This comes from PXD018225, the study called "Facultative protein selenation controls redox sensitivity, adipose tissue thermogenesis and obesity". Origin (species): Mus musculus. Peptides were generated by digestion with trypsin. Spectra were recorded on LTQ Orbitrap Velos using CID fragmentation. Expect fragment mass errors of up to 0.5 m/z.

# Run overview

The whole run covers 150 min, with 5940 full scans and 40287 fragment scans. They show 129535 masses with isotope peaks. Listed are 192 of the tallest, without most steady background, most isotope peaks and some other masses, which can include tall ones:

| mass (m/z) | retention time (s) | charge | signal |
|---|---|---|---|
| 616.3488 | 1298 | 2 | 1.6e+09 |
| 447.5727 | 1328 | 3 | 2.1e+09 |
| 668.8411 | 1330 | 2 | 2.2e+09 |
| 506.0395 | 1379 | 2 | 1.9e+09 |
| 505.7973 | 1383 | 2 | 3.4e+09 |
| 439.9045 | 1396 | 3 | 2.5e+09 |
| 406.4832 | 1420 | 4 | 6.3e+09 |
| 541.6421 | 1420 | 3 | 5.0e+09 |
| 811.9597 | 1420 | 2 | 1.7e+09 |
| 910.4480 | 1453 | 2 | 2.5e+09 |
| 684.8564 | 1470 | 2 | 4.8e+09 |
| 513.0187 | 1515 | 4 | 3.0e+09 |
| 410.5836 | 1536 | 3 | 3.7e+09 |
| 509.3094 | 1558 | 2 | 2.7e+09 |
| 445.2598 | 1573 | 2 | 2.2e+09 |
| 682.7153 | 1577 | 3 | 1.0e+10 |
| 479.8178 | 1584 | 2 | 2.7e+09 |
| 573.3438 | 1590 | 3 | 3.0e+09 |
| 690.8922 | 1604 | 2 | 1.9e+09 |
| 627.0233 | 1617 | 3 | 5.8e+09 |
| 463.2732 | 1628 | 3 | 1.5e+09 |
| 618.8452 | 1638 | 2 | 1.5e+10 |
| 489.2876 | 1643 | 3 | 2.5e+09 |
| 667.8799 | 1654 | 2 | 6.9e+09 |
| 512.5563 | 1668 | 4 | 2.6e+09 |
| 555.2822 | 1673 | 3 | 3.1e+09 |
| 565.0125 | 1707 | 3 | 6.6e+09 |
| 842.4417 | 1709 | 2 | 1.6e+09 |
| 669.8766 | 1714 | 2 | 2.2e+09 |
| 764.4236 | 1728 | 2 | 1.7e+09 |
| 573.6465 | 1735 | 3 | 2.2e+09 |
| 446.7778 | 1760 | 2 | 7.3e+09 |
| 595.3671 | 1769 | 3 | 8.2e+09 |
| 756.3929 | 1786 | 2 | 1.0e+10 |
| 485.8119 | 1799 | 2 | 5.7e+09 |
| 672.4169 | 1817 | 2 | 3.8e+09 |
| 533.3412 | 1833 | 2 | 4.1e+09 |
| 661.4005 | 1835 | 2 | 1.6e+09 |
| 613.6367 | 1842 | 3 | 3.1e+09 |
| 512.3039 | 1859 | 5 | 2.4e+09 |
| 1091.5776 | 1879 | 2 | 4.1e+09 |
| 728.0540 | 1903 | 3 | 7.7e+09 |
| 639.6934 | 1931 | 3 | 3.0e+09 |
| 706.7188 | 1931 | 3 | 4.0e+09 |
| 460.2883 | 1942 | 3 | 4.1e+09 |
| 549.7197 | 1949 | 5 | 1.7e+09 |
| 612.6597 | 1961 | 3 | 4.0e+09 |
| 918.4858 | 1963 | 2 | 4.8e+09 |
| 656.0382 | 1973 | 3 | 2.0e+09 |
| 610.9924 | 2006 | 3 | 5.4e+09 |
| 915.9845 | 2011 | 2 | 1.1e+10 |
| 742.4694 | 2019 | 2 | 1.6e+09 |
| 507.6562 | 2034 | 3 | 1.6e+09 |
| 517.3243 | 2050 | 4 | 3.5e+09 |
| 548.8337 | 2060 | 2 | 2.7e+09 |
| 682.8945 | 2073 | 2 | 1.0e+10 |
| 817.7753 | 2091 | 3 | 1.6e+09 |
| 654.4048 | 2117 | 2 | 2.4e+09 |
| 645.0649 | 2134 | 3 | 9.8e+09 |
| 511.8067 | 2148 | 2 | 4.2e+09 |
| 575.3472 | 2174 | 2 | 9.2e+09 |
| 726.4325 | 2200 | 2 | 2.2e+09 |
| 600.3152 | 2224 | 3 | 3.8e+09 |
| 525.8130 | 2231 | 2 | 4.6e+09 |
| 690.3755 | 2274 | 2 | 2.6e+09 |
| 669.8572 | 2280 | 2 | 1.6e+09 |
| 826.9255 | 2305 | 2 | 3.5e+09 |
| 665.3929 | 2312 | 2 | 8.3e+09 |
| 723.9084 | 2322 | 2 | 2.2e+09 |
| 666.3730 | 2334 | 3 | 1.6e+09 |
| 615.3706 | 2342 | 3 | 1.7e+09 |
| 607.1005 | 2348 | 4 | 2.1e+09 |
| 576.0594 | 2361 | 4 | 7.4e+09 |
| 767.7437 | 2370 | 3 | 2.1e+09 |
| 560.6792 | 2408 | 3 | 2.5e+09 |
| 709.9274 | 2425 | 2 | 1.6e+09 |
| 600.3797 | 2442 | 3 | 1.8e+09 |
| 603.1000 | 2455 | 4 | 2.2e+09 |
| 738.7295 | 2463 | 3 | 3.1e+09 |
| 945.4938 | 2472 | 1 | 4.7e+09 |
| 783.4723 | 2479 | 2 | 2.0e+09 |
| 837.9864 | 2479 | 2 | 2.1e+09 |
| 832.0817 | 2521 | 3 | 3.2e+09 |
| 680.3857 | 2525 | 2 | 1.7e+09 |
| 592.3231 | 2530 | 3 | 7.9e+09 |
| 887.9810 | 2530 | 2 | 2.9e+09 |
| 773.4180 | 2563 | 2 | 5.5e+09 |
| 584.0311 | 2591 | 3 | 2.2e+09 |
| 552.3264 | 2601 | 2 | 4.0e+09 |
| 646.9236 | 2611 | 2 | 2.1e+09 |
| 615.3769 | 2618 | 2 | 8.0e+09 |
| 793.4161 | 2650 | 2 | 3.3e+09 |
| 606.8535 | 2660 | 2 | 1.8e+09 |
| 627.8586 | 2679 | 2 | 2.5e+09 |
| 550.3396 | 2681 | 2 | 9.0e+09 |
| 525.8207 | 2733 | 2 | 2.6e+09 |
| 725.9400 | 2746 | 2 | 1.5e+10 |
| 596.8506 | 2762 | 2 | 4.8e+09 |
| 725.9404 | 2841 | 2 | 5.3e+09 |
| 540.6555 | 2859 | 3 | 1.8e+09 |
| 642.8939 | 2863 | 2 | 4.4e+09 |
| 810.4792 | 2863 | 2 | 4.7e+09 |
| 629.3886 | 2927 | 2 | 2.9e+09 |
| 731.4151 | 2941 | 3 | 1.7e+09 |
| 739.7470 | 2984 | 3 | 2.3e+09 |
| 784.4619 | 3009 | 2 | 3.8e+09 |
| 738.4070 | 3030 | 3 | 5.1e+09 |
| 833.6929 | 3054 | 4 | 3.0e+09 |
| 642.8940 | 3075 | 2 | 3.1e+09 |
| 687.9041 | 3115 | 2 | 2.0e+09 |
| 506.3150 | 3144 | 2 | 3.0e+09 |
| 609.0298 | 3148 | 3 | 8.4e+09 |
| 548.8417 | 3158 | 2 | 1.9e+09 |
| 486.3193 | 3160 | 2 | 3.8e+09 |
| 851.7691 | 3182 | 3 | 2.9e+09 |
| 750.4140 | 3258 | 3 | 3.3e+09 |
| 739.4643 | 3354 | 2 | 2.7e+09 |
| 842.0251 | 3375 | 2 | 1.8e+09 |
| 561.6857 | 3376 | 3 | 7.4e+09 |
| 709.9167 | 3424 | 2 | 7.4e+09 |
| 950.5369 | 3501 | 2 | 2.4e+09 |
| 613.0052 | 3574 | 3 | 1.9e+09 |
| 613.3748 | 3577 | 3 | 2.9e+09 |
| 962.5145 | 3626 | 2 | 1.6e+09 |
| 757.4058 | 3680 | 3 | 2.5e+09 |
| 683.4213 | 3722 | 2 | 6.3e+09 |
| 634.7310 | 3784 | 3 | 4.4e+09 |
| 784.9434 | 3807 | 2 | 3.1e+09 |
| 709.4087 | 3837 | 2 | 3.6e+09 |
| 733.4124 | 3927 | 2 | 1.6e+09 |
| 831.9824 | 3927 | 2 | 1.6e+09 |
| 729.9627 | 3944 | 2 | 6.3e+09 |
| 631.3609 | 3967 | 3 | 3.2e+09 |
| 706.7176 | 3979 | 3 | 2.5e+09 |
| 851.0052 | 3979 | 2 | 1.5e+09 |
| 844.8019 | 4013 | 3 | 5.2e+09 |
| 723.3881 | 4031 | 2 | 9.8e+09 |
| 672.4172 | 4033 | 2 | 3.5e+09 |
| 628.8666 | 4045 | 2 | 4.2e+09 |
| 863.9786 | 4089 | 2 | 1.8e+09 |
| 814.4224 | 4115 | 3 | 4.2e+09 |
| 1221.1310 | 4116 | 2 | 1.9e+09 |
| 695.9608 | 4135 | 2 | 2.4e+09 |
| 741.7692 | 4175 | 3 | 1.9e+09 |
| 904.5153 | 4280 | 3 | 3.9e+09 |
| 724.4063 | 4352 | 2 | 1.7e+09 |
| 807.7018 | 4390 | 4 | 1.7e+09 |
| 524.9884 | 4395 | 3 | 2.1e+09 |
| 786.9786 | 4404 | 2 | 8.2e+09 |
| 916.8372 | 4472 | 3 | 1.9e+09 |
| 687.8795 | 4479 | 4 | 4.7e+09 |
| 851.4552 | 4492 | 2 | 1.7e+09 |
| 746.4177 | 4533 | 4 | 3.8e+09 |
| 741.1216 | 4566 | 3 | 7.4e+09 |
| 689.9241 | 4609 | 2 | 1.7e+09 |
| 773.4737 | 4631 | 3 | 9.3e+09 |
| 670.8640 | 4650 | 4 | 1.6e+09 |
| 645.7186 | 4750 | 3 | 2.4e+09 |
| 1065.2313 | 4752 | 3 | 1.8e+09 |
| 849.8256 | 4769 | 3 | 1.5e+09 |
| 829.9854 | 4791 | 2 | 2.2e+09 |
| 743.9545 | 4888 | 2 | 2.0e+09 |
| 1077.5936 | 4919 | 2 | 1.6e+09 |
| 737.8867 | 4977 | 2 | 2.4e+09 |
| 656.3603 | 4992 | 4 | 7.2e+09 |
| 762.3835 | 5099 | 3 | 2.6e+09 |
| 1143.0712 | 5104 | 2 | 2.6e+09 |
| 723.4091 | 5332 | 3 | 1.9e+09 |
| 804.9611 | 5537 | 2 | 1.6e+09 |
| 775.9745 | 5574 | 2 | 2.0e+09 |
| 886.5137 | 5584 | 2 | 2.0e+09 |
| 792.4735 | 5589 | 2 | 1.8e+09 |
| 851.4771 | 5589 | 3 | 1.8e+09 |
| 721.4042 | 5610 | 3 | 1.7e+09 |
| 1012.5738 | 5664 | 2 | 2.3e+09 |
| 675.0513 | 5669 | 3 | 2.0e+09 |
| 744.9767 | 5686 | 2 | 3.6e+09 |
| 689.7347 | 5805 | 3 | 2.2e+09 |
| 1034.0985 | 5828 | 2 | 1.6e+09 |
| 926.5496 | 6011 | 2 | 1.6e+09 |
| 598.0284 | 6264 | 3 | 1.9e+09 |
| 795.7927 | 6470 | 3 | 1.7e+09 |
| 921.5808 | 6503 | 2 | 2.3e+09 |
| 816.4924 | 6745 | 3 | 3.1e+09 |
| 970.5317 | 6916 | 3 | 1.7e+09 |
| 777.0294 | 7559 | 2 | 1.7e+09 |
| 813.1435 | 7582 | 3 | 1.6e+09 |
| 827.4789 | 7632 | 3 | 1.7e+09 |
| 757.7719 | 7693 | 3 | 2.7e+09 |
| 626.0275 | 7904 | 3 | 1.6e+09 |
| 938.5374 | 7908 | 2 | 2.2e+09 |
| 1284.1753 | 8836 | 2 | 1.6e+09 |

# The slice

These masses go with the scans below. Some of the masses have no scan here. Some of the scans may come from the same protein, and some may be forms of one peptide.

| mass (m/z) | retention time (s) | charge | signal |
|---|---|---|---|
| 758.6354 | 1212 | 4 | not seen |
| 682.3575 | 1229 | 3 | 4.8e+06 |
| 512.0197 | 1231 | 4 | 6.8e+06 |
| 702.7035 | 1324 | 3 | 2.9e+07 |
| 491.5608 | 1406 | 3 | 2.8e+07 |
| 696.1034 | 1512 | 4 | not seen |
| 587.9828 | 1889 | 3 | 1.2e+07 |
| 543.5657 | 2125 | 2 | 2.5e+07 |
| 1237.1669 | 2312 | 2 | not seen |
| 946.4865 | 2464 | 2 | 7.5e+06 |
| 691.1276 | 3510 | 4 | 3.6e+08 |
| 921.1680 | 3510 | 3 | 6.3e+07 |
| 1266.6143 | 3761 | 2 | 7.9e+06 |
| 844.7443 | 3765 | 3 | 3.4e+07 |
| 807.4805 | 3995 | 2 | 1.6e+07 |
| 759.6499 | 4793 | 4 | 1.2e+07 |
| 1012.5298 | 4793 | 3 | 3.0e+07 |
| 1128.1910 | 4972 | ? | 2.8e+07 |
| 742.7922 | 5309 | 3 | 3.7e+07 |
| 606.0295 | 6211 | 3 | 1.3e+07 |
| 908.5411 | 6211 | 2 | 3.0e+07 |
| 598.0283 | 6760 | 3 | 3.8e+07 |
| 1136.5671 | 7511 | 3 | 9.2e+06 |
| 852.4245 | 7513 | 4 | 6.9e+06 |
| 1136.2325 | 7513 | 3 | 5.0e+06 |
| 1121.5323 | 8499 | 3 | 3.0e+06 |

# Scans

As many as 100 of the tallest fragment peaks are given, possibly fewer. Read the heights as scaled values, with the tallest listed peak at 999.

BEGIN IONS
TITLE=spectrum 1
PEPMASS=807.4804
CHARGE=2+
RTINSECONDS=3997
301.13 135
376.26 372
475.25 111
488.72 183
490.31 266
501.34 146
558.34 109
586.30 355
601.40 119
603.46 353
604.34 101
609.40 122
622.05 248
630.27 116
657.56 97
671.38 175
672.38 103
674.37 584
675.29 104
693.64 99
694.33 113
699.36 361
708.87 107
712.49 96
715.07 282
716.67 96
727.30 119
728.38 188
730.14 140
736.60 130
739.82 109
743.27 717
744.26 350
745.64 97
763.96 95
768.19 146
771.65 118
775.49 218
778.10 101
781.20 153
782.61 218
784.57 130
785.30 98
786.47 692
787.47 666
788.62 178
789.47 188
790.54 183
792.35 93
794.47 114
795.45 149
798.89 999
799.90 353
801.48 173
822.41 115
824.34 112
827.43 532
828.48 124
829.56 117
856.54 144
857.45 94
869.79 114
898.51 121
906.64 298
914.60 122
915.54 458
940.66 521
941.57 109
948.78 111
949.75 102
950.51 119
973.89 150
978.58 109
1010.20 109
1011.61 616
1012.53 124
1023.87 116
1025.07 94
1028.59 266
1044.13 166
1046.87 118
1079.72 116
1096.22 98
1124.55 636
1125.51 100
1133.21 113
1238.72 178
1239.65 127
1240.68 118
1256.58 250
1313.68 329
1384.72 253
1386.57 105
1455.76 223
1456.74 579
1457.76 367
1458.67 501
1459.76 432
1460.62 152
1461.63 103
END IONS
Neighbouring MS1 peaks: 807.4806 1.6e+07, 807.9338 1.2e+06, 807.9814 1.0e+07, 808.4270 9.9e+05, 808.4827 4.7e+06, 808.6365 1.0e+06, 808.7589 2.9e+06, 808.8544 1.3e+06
ID: [+229.1629]-AGC[+125.0477]IQLALNK[+229.1629]
Chance of being right: 99%
Protein: Sacsin (Sacs, Q9JLC8)
Fragment matches:
y1 376.26
y2 490.31
y3 603.46
y4 674.37
y5 787.47
y6 915.54
y7 1028.59
y8 1256.58
y9 1313.68
y9(2+) 657.56
b1 301.13
b3 586.30
b4 699.36
b5 827.43
b7 1011.61
b8 1124.55
y6-NH3 898.51
a3 558.34
a4 671.38
b9 or y8-H2O 1238.72
precursor-H2O(2+) 798.89
y3 M+1 604.34
y4 M+1 675.29
y5 M+1 788.62
b5 M+1 828.48
b7 M+1 1012.53
b8 M+1 1125.51

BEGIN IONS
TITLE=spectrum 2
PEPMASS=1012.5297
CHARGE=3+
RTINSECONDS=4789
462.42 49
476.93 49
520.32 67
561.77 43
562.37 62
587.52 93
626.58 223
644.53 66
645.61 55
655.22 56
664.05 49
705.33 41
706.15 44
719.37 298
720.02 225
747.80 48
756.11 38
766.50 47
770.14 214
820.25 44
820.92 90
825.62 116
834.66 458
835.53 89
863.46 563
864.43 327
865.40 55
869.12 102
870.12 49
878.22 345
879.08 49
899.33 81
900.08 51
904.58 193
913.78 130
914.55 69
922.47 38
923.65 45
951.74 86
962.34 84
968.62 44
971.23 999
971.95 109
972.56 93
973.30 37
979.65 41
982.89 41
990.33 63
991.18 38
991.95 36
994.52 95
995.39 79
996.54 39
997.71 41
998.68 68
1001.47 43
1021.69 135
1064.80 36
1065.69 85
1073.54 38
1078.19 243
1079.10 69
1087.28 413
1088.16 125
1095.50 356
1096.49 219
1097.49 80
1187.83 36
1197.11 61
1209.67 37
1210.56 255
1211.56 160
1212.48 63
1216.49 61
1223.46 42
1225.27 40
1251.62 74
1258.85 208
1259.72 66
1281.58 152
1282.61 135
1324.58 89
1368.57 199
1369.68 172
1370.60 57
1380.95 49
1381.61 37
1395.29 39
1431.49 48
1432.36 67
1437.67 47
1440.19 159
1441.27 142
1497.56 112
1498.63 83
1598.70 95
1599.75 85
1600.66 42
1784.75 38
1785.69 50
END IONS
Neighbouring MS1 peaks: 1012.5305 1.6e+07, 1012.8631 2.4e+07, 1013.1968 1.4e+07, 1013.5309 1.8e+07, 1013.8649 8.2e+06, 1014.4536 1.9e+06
ID: [+229.1629]-K[+229.1629]GPPLGGGEGETESADTMPFVMLTR
Chance of being right: 99%
Protein: Regulator of nonsense transcripts 2 (Upf2, A2AT37)
Fragment matches:
y4 520.32
y6 766.50
y7 863.46
y8 994.52
y9 1095.50
y10 1210.56
y11 1281.58
y12 1368.57
y13 1497.56
y14 1598.70
y16 1784.75
y24(2+) 1225.27
b1 587.52
b2 644.53
b7 1065.69
b8(2+) 561.77
b9 1251.62
b9(2+) 626.58
b11 1437.67
b11(2+) 719.37
b12(2+) 770.14
b13(2+) 834.66
b14(2+) 878.22
b15(2+) 913.78
b16(2+) 971.23
b17(2+) 1021.69
b18(2+) 1087.28
b21(2+) 1258.85
b22(2+) 1324.58
b13-H2O(2+) 825.62
b14-H2O(2+) 869.12
b15-H2O(2+) 904.58
b18-H2O(2+) 1078.19
y9 M+1 1096.49
y10 M+1 1211.56
y11 M+1 1282.61
y12 M+1 1369.68
y13 M+1 1498.63
y14 M+1 1599.75
y16 M+1 1785.69

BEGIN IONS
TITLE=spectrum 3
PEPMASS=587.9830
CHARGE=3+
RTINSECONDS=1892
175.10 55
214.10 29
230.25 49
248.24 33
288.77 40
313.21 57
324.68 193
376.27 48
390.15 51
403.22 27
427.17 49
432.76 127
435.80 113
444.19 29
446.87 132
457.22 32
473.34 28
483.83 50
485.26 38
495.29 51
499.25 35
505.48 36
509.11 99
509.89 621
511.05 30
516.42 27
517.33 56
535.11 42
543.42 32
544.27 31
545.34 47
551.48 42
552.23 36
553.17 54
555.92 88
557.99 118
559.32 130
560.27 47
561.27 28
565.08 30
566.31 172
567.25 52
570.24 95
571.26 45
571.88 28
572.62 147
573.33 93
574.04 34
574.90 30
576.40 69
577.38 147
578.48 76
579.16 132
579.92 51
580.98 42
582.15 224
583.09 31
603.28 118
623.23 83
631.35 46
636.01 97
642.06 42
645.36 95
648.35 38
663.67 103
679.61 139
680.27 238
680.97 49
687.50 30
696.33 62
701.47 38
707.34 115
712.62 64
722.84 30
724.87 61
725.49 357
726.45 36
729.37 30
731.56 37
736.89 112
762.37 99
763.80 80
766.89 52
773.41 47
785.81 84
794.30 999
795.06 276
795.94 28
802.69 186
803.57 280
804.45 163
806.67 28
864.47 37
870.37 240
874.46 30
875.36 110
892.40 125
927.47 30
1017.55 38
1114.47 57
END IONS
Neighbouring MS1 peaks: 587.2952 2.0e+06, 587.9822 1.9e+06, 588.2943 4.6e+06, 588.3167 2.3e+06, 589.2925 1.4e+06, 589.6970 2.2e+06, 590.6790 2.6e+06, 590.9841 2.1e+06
ID: [+229.1629]-FRDMLPQQNIDR
Chance of being right: 99%
Protein: Stimulator of interferon genes protein (Sting1, Q3TBT3)
Fragment matches:
y1 175.10
y3 403.22
y4 517.33
y5 645.36
y6 773.41
y7 870.37
y7(2+) 435.80
y9 1114.47
y9(2+) 557.99
b3 648.35
b3(2+) 324.68
b5 892.40
b5(2+) 446.87
b7(2+) 559.32
b8(2+) 623.23
b9(2+) 680.27
b10(2+) 736.89
b11(2+) 794.30
y4-H2O 499.25
b4-NH3 762.37
b5-H2O 874.46
precursor-H2O(3+) 582.15

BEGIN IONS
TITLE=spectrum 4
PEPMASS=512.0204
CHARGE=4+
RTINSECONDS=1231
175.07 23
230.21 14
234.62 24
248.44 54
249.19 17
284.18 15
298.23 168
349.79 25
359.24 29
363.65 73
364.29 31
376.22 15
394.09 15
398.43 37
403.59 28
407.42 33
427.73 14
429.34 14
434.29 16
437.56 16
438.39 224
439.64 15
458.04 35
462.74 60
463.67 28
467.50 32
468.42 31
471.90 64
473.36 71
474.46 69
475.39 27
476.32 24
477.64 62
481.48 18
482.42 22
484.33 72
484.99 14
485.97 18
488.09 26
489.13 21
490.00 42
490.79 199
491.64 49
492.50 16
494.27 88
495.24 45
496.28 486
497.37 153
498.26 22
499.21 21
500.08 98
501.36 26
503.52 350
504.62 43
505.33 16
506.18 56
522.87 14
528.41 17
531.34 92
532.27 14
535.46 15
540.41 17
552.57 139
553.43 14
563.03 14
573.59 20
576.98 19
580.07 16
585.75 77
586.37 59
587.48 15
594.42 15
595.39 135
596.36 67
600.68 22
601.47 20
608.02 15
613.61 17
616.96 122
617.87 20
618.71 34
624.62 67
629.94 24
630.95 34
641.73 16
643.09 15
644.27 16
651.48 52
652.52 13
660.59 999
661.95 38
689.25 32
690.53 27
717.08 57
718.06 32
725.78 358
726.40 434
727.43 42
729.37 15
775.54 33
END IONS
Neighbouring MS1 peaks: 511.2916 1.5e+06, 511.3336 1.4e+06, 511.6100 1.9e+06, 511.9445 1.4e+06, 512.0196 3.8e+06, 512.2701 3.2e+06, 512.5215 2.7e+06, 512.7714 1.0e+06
ID: [+229.1629]-EHVMSEIDNNK[+229.1629]DR
Chance of being right: 99%
Protein: Nucleobindin-2 (Nucb2, P81117)
Fragment matches:
y1 175.07
y5(2+) 438.39
y7(2+) 552.57
y8(2+) 616.96
y9(2+) 660.59
y10(2+) 725.78
b1 359.24
b3 595.39
b3(2+) 298.23
b4 726.40
b3 M+1 596.36
b4 M+1 727.43

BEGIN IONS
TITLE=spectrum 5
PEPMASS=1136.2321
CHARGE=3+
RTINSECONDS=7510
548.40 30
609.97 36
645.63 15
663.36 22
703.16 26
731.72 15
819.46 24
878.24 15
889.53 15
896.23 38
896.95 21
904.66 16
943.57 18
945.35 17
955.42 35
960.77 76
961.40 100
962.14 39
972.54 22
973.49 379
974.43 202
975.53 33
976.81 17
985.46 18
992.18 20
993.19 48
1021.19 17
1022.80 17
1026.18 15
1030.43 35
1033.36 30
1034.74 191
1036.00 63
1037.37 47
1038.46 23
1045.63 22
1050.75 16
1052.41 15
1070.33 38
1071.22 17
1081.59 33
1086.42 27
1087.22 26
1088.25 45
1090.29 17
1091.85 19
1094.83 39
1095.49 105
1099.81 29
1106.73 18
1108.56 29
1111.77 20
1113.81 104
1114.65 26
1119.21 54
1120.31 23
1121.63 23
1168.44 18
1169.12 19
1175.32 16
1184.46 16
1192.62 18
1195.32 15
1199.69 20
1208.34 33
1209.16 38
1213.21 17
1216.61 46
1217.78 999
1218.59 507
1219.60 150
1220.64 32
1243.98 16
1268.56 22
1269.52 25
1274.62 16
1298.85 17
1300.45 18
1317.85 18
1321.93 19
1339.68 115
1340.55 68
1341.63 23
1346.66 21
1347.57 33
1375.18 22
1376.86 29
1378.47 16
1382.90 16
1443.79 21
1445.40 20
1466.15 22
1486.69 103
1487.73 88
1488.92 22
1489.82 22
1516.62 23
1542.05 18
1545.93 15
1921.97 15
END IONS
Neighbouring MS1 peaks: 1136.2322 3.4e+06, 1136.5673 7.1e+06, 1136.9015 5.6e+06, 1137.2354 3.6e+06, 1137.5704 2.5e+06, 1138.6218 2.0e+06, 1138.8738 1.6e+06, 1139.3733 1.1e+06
ID: [+229.1629]-SNPMNSLPPTAFPWSGFGAPDDDLDATK[+229.1629]
Chance of being right: 99%
Protein: Zinc finger and BTB domain-containing protein 7A (Zbtb7a, O88939)
Fragment matches:
y3 548.40
y4 663.36
y8 1121.63
y9 1218.59
y9(2+) 609.97
y11 1346.66
y14(2+) 819.46
y16(2+) 961.40
y17(2+) 1034.74
y21(2+) 1217.78
b7 973.49
b10 1268.56
b11 1339.68
b12 1486.69
b19(2+) 1095.49
b7-H2O 955.42
b7 M+1 974.43
y9 M+1 1219.60
b11 M+1 1340.55
b12 M+1 1487.73

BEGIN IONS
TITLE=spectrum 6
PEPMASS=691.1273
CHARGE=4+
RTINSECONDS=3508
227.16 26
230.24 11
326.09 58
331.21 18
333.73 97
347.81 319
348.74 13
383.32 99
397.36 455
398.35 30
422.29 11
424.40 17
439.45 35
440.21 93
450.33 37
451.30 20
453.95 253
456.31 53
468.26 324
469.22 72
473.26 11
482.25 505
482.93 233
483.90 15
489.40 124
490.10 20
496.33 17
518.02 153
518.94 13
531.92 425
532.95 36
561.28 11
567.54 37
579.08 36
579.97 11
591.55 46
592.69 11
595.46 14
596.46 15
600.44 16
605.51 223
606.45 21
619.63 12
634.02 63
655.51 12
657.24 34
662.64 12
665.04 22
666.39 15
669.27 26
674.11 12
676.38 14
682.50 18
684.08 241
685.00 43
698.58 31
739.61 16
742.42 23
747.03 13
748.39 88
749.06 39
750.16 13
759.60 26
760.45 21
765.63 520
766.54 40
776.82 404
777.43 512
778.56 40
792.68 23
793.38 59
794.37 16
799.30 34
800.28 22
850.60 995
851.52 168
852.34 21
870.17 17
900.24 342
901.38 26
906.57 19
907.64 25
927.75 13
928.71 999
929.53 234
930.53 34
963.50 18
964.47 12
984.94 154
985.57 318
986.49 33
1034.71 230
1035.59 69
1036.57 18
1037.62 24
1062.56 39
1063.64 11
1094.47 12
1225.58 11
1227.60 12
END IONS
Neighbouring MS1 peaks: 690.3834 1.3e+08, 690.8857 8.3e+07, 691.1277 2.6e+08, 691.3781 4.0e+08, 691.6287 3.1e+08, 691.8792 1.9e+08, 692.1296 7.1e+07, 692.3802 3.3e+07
ID: [+229.1629]-THPEVIGVFGEPLK[+229.1629]GYGEMSR
Chance of being right: 99%
Protein: Mitochondrial import inner membrane translocase subunit Tim21 (Timm21, Q8CCM6)
Fragment matches:
y6 742.42
y7 799.30
y10(2+) 684.08
y11(2+) 748.39
y12(2+) 776.82
y13(2+) 850.60
y14(2+) 900.24
y15(2+) 928.71
y16(2+) 984.94
y17(2+) 1034.71
y19(3+) 765.63
b2 468.26
b4(2+) 347.81
b5 793.38
b5(2+) 397.36
b6(2+) 453.95
b7(2+) 482.25
b8 1062.56
b8(2+) 531.92
b9(2+) 605.51
b10(2+) 634.02
b11(2+) 698.58
a2 440.21
b2 M+1 469.22
b5 M+1 794.37
y7 M+1 800.28
b8 M+1 1063.64

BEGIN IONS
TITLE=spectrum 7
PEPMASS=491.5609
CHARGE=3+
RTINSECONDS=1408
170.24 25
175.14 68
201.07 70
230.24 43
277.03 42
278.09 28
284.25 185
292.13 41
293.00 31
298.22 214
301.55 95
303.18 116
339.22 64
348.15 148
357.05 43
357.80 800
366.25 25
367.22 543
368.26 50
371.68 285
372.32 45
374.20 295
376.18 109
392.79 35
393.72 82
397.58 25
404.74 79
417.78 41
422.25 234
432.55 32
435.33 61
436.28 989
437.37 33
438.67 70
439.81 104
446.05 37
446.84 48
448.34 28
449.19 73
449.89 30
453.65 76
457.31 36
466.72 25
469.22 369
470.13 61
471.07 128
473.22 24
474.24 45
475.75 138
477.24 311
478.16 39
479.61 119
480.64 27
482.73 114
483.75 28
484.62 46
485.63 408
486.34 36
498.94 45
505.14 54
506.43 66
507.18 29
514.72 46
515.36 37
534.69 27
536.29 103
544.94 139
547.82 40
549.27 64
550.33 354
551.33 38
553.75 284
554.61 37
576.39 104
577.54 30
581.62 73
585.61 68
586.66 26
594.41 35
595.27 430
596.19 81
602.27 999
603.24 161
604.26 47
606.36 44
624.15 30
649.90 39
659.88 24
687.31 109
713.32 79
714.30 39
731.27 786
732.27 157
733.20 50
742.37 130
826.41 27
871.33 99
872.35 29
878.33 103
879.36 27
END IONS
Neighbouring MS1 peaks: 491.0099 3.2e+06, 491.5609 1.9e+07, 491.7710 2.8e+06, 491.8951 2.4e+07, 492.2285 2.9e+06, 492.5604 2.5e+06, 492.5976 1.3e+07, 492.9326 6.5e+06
ID: [+229.1629]-HC[+125.0477]FEC[+125.0477]AQR
Chance of being right: 99%
Protein: Arf-GAP domain and FG repeat-containing protein 2 (Agfg2, Q80WC7)
Fragment matches:
y1 175.14
y2 303.18
y3 374.20
y4 602.27
y4(2+) 301.55
y5 731.27
y6 878.33
y6(2+) 439.81
y7(2+) 553.75
b1 367.22
b2 595.27
b2(2+) 298.22
b3 742.37
b3(2+) 371.68
b4 871.33
b4(2+) 436.28
b5(2+) 550.33
y7-H2O(2+) 544.94
a1 339.22
precursor-H2O(3+) 485.63
b1 M+1 368.26
b2 M+1 596.19
y4 M+1 603.24
y5 M+1 732.27
b4 M+1 872.35
y6 M+1 879.36

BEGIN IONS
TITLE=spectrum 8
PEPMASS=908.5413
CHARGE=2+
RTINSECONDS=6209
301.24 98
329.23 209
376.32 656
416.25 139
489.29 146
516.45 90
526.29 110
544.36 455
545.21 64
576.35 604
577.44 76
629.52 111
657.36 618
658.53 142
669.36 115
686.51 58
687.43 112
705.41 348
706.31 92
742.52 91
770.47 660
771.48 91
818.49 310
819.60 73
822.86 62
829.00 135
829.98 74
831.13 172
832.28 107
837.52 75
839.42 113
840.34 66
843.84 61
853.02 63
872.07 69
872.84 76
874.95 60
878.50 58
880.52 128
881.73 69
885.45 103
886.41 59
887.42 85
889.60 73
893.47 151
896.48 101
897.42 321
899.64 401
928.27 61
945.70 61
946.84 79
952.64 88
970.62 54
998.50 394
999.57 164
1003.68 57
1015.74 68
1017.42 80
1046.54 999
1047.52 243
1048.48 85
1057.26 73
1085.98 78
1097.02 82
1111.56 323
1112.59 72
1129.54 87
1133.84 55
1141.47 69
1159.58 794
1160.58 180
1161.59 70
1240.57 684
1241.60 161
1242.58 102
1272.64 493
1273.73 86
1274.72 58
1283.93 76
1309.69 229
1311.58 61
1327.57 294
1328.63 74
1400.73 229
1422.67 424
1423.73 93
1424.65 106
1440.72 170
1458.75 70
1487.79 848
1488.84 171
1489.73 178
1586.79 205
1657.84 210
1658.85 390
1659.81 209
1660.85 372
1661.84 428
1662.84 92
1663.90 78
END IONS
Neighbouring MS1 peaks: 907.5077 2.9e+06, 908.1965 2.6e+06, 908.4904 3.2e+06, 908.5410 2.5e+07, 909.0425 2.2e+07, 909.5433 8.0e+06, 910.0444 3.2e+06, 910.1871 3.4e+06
ID: [+229.1629]-VSQLLC[+125.0477]LESIK[+229.1629]
Chance of being right: 99%
Protein: ADP-ribosylation factor-like protein 6 (Arl6, O88848)
Fragment matches:
y1 376.32
y2 489.29
y3 576.35
y4 705.41
y5 818.49
y6 1046.54
y7 1159.58
y8 1272.64
y9 1400.73
y10 1487.79
b1 329.23
b2 416.25
b3 544.36
b4 657.36
b5 770.47
b6 998.50
b7 1111.56
b8 1240.57
b9 1327.57
b10 1440.72
y4-H2O 687.43
b3-H2O 526.29
b9-H2O 1309.69
b10-H2O 1422.67
a1 301.24
precursor-H2O(2+) 899.64
b3 M+1 545.21
y3 M+1 577.44
b4 M+1 658.53
y4 M+1 706.31
b5 M+1 771.48
y5 M+1 819.60
b6 M+1 999.57
y6 M+1 1047.52
b7 M+1 1112.59
y7 M+1 1160.58
b8 M+1 1241.60
y8 M+1 1273.73
b9 M+1 1328.63
y10 M+1 1488.84

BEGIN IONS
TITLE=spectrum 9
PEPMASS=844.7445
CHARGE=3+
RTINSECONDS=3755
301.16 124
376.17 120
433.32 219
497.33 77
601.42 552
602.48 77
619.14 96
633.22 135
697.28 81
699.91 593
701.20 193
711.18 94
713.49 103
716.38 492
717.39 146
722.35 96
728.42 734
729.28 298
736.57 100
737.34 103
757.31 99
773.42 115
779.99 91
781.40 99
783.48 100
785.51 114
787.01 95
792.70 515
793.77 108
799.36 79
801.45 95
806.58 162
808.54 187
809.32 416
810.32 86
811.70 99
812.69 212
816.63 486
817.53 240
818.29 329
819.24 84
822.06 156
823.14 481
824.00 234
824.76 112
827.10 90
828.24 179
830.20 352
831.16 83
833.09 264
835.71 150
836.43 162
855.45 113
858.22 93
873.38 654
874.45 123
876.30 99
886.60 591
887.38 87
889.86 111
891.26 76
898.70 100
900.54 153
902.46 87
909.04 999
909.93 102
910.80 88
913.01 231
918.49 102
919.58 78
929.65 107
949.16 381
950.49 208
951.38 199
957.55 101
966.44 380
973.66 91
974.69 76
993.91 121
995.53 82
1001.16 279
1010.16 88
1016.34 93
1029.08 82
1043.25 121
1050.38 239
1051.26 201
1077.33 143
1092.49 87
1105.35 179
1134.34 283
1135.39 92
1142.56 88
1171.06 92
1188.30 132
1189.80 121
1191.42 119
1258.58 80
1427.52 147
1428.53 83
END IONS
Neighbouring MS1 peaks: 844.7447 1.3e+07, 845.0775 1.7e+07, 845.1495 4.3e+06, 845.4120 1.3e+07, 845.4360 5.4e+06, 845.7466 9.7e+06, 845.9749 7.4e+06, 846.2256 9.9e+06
ID: [+42.0106]-MDEQSQGMQGPPVTQFQPQK[+229.1629]
Chance of being right: 99%
Protein: Serine/threonine-protein kinase Nek7 (Nek7, Q9ES74)
Fragment matches:
y1 376.17
y3 601.42
y5 876.30
y10(2+) 699.91
y11(2+) 728.42
y12(2+) 792.70
y13(2+) 858.22
y14(2+) 886.60
y15(2+) 950.49
y16(2+) 993.91
b5 633.22
b7 818.29
b8 949.16
b9 1077.33
b10 1134.34
b13 1427.52
b16(2+) 902.46
b17(2+) 966.44
y3 M+1 602.48
b7 M+1 819.24
b10 M+1 1135.39
b13 M+1 1428.53

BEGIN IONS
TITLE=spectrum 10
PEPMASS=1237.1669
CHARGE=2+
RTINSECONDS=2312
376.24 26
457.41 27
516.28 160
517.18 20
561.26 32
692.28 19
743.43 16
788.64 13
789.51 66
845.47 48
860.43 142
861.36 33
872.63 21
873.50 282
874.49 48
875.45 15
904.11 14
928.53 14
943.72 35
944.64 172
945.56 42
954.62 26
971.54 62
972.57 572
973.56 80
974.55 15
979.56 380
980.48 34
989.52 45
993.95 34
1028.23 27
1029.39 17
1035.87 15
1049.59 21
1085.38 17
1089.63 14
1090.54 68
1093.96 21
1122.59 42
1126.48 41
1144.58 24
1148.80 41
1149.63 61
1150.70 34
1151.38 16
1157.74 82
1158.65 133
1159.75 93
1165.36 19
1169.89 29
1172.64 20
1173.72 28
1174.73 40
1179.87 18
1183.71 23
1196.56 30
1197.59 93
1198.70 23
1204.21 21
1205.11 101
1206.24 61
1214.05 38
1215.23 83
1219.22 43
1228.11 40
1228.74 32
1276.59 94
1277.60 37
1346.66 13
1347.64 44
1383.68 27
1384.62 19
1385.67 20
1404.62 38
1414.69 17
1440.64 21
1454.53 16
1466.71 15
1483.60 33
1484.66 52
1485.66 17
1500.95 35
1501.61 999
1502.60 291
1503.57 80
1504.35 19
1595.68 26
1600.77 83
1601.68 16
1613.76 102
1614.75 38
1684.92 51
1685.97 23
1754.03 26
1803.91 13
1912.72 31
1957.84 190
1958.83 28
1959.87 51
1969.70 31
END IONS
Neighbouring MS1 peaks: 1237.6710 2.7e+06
ID: [+229.1629]-GNDK[+229.1629]VPGAWTEAC[+125.0477]GQK[+229.1629]
Chance of being right: 99%
Protein: Cytosolic 10-formyltetrahydrofolate dehydrogenase (Aldh1l1, Q8R0Y6)
Fragment matches:
y1 376.24
y3 561.26
y4 789.51
y5 860.43
y6 989.52
y7 1090.54
y8 1276.59
y9 1347.64
y10 1404.62
y11 1501.61
y12 1600.77
y13 1957.84
y13(2+) 979.56
b3 516.28
b4 873.50
b5 972.57
b8 1197.59
b9 1383.68
b11 1613.76
b12 1684.92
y6-H2O 971.54
y11-H2O 1483.60
b5-H2O 954.62
a4 845.47
a5 944.64
precursor-H2O(2+) 1228.11
b3 M+1 517.18
y5 M+1 861.36
b4 M+1 874.49
b5 M+1 973.56
b8 M+1 1198.70
y8 M+1 1277.60
b9 M+1 1384.62
y11 M+1 1502.60
y12 M+1 1601.68
b11 M+1 1614.75
b12 M+1 1685.97
y13 M+1 1958.83

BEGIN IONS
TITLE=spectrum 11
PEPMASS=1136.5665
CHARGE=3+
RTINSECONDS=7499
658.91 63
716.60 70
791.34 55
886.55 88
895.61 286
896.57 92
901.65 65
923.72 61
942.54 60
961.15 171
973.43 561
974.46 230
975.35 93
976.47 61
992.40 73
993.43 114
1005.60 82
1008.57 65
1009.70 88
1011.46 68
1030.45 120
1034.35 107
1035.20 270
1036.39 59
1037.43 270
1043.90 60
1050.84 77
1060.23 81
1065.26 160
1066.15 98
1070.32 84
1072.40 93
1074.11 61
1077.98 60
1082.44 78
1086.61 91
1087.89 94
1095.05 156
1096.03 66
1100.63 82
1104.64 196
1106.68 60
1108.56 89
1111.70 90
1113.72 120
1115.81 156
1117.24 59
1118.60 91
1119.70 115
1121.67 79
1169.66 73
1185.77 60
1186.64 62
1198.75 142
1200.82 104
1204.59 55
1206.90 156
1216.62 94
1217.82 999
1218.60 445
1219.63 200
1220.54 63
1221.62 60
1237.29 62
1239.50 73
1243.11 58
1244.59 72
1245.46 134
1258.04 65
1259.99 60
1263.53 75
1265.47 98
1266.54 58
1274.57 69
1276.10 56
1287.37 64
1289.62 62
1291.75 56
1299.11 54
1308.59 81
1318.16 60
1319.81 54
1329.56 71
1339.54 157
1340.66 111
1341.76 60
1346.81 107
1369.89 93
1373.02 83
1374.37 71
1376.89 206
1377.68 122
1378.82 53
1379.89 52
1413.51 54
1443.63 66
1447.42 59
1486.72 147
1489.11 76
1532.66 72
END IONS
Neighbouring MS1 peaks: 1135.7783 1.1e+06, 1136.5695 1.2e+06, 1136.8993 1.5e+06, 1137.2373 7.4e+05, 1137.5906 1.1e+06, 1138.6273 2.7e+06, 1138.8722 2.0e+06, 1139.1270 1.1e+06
ID: [+229.1629]-SNPMNSLPPTAFPWSGFGAPDDDLDATK[+229.1629] isolated at M+1
Chance of being right: 90%
Protein: Zinc finger and BTB domain-containing protein 7A (Zbtb7a, O88939)
Fragment matches:
y10 1289.62
y11 1346.81
y16(2+) 961.15
y17(2+) 1034.35
y21(2+) 1217.82
b7 973.43
b11 1339.54
b12 1486.72
b19(2+) 1095.05
y13-H2O 1532.66
y18(2+) or b8 1070.32
b7 M+1 974.46
b11 M+1 1340.66

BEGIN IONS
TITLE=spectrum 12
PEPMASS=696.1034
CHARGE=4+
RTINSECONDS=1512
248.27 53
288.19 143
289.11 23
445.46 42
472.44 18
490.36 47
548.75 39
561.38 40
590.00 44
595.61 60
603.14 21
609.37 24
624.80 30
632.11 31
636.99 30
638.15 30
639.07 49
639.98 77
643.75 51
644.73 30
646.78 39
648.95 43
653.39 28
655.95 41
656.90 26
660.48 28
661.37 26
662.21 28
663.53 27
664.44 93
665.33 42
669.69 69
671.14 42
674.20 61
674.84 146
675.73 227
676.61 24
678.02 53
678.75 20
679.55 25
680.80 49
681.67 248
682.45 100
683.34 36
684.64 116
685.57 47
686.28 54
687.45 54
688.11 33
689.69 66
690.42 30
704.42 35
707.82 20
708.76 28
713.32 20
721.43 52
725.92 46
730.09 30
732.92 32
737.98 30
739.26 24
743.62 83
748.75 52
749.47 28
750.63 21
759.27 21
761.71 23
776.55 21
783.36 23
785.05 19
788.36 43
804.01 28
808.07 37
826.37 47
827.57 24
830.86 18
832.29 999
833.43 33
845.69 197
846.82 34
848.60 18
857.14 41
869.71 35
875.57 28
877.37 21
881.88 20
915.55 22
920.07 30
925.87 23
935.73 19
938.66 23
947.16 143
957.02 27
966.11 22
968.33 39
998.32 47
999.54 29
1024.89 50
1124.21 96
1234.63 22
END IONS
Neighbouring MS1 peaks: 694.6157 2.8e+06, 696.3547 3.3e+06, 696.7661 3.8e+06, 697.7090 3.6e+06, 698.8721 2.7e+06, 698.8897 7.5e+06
ID: no confident match

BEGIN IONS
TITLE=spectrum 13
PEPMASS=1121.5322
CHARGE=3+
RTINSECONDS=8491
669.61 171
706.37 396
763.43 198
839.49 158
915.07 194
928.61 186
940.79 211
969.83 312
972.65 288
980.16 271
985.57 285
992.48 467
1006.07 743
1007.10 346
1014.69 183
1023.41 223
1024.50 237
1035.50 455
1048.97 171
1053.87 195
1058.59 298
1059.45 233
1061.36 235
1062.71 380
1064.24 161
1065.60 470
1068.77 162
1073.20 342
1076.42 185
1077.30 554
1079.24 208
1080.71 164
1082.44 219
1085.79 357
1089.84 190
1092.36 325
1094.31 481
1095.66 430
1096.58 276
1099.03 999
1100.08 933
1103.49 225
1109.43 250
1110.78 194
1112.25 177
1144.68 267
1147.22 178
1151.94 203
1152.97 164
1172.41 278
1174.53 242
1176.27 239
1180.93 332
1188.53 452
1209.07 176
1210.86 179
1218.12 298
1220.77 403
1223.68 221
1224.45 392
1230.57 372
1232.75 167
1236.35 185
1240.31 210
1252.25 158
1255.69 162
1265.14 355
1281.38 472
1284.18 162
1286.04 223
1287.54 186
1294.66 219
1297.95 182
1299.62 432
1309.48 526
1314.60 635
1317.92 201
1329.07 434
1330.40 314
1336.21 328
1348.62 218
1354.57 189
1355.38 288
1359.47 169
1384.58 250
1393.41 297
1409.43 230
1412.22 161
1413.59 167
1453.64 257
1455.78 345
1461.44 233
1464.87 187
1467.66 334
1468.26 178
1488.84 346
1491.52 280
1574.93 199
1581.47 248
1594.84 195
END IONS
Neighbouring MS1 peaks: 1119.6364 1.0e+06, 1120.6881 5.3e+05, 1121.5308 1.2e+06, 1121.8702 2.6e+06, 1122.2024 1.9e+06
ID: [+229.1629]-FTLDC[+125.0477]THPVED[-18.0106]GIMDAANFEQFLQER
Chance of being right: 20%
Other candidates: [+229.1629]-FTLDC[+125.0477]THPVE[-18.0106]DGIMDAANFEQFLQER (confidence 10%); [+229.1629]-FTLDC[+125.0477]THPVEDGIMD[-18.0106]AANFEQFLQER (confidence 5%); something else (confidence 65%)
Too few site-determining ions to place the modification firmly.
Protein: Large ribosomal subunit protein eL22 (Rpl22, P67984), if the peptide is right
Fragment matches (top candidate):
y10 1281.38
y12 1467.66
y22(2+) 1329.07
b4 706.37
b6 1035.50
b7 1172.41
b15(2+) 1006.07
b17(2+) 1077.30
b21(2+) 1336.21
b25(2+) or b11 1594.84

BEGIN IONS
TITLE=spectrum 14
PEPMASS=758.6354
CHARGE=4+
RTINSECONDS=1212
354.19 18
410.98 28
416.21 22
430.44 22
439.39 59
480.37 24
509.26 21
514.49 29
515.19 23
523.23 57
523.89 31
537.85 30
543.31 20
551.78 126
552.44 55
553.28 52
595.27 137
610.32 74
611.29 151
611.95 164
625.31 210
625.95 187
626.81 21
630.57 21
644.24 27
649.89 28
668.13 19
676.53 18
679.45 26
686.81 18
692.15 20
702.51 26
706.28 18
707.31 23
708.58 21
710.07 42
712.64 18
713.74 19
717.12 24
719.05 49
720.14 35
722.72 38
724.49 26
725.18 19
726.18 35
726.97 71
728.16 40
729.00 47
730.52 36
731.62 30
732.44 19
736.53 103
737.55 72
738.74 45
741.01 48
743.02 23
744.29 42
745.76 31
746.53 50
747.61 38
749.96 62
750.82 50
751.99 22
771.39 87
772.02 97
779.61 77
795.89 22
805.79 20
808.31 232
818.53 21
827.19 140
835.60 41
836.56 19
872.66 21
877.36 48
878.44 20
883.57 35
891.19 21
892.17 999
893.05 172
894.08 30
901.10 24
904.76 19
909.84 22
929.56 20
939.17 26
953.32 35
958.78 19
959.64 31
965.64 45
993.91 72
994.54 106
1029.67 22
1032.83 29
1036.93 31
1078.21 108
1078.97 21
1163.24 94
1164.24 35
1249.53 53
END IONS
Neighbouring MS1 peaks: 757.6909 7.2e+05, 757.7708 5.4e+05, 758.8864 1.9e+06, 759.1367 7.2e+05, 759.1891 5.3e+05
ID: [+229.1629]-GEHGPP[+15.9949]GPAGFP[+15.9949]GAPGQNGEP[+15.9949]GAK[+229.1629]GER
Chance of being right: 65%
Other candidates: [+229.1629]-GEHGPP[+15.9949]GPAGFPGAP[+15.9949]GQNGEP[+15.9949]GAK[+229.1629]GER (confidence 10%); something else (confidence 25%)
Too few site-determining ions to place the modification firmly.
Protein: Collagen alpha-1(III) chain (Col3a1, P08121), if the peptide is right
Fragment matches (top candidate):
y7 959.64
y16(2+) 892.17
y16(3+) 595.27
y20(2+) 1078.21
y22(2+) 1163.24
y23(3+) 808.31
b2 416.21
b4 610.32
b5 707.31
b7 877.36
b10(2+) 551.78
b11 1249.53
b11(2+) 625.31
y13(2+) or y5-H2O 771.39
y24(3+) or y15-NH3(2+) 827.19
b7 M+1 878.44

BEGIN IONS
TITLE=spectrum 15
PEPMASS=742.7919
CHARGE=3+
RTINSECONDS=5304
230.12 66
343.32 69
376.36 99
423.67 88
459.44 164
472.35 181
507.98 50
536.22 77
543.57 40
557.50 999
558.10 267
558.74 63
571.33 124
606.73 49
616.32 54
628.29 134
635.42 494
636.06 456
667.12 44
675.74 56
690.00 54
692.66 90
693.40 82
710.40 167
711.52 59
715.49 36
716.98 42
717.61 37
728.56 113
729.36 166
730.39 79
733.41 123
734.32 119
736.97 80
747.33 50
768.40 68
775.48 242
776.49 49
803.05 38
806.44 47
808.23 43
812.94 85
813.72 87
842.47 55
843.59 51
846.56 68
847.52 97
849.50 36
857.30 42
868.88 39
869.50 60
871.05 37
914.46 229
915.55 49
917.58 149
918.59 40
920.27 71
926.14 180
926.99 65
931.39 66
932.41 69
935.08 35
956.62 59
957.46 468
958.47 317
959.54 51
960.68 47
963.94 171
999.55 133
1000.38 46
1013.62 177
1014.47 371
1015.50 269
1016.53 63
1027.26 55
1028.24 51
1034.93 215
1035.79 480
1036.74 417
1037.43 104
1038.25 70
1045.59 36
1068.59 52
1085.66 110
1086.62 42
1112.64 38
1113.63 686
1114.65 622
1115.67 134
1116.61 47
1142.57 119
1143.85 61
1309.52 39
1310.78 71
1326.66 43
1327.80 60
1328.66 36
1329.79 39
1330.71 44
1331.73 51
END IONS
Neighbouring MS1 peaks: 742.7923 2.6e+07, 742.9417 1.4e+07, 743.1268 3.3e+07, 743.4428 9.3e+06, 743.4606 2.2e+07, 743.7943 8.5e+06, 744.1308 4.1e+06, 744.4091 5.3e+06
ID: [+229.1629]-ASC[+125.0477]LLDGVPVALK[+229.1629]K[+229.1629]
Chance of being right: 99%
Protein: Serine/threonine-protein kinase Nek7 (Nek7, Q9ES74)
Fragment matches:
y1 376.36
y2 733.41
y3 846.56
y4 917.58
y4(2+) 459.44
y8(2+) 635.42
y9(2+) 693.40
y13(2+) 963.94
b3 616.32
b4 729.36
b5 842.47
b6 957.46
b7 1014.47
b8(2+) 557.50
b13(2+) 926.14
y2-H2O 715.49
b8 or y6 1113.63
precursor-H2O(3+) 736.97
b4 M+1 730.39
y4 M+1 918.59
b6 M+1 958.47
b7 M+1 1015.50

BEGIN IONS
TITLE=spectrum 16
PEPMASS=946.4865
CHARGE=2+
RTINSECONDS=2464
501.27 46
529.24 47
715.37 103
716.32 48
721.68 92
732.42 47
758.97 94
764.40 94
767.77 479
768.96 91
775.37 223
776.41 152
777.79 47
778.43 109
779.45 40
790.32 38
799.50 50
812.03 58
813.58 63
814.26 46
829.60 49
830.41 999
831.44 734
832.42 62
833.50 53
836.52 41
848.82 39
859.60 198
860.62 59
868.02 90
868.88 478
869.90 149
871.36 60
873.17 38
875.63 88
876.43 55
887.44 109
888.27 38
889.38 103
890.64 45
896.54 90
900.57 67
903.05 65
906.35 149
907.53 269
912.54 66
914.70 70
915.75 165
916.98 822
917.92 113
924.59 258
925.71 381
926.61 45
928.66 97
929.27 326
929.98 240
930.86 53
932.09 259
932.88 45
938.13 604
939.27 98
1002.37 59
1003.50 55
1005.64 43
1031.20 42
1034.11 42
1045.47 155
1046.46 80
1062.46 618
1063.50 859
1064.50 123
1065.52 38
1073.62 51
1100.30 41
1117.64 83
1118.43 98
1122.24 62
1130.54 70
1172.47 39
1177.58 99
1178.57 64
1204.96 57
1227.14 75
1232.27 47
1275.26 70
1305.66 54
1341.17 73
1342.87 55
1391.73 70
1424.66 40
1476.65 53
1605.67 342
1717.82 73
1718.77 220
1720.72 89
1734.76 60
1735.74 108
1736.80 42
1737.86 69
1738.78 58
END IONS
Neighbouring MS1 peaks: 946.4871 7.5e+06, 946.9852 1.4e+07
ID: [+229.1629]-EGLGEDMRPFNELR
Chance of being right: 98%
Protein: Protein TANC1 (Tanc1, Q0VGY8)
Fragment matches:
y6 775.37
y8 1062.46
y9 1177.58
y12 1476.65
y13(2+) 767.77
b3 529.24
b5 715.37
b6 830.41
b8 1117.64
b13 1717.82
b13(2+) 859.60
y8-NH3 1045.47
a3 501.27
b5 M+1 716.32
y8-NH3 M+1 1046.46
y9 M+1 1178.57

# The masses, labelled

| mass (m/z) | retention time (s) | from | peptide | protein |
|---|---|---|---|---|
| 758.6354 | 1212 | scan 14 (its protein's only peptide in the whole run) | [+229.1629]-GEHGPP[+15.9949]GPAGFP[+15.9949]GAPGQNGEP[+15.9949]GAK[+229.1629]GER (uncertain) | Col3a1, if the peptide is right (rests on one peptide) |
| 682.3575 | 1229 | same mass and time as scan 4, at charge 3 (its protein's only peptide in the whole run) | [+229.1629]-EHVMSEIDNNK[+229.1629]DR | Nucb2 (rests on one peptide) |
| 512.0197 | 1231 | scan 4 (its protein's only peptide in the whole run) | [+229.1629]-EHVMSEIDNNK[+229.1629]DR | Nucb2 (rests on one peptide) |
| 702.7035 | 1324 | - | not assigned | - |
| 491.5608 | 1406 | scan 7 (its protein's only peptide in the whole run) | [+229.1629]-HC[+125.0477]FEC[+125.0477]AQR | Agfg2 (rests on one peptide) |
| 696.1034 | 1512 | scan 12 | not assigned | - |
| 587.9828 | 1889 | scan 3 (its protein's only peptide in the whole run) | [+229.1629]-FRDMLPQQNIDR | Sting1 (rests on one peptide) |
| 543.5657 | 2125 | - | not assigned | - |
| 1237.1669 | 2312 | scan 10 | [+229.1629]-GNDK[+229.1629]VPGAWTEAC[+125.0477]GQK[+229.1629] | Aldh1l1 |
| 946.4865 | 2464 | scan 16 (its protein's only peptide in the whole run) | [+229.1629]-EGLGEDMRPFNELR | Tanc1 (rests on one peptide) |
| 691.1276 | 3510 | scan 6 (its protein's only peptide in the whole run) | [+229.1629]-THPEVIGVFGEPLK[+229.1629]GYGEMSR | Timm21 (rests on one peptide) |
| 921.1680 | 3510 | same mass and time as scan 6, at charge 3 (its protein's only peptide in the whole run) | [+229.1629]-THPEVIGVFGEPLK[+229.1629]GYGEMSR | Timm21 (rests on one peptide) |
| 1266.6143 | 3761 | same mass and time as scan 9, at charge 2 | [+42.0106]-MDEQSQGMQGPPVTQFQPQK[+229.1629] | Nek7 |
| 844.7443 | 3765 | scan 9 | [+42.0106]-MDEQSQGMQGPPVTQFQPQK[+229.1629] | Nek7 |
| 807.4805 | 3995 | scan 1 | [+229.1629]-AGC[+125.0477]IQLALNK[+229.1629] | Sacs |
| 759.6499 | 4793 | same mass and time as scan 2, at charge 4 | [+229.1629]-K[+229.1629]GPPLGGGEGETESADTMPFVMLTR | Upf2 |
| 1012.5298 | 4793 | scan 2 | [+229.1629]-K[+229.1629]GPPLGGGEGETESADTMPFVMLTR | Upf2 |
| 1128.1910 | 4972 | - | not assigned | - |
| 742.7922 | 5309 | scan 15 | [+229.1629]-ASC[+125.0477]LLDGVPVALK[+229.1629]K[+229.1629] | Nek7 |
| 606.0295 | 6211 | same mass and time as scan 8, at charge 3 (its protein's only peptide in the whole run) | [+229.1629]-VSQLLC[+125.0477]LESIK[+229.1629] | Arl6 (rests on one peptide) |
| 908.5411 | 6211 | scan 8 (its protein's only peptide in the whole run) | [+229.1629]-VSQLLC[+125.0477]LESIK[+229.1629] | Arl6 (rests on one peptide) |
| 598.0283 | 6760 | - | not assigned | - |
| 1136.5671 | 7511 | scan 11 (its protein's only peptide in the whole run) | [+229.1629]-SNPMNSLPPTAFPWSGFGAPDDDLDATK[+229.1629] isolated at M+1 | Zbtb7a (rests on one peptide) |
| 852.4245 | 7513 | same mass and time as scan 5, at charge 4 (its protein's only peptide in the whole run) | [+229.1629]-SNPMNSLPPTAFPWSGFGAPDDDLDATK[+229.1629] | Zbtb7a (rests on one peptide) |
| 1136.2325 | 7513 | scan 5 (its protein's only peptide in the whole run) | [+229.1629]-SNPMNSLPPTAFPWSGFGAPDDDLDATK[+229.1629] | Zbtb7a (rests on one peptide) |
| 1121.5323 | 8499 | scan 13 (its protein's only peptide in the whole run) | [+229.1629]-FTLDC[+125.0477]THPVED[-18.0106]GIMDAANFEQFLQER (only a guess) | Rpl22, if the peptide is right (rests on one peptide) |

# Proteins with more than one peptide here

- Scans 9 and 15: 2 peptides of Serine/threonine-protein kinase Nek7 (Nek7, Q9ES74). These scans cover residues 1-20 and 51-64 of its 302 residues.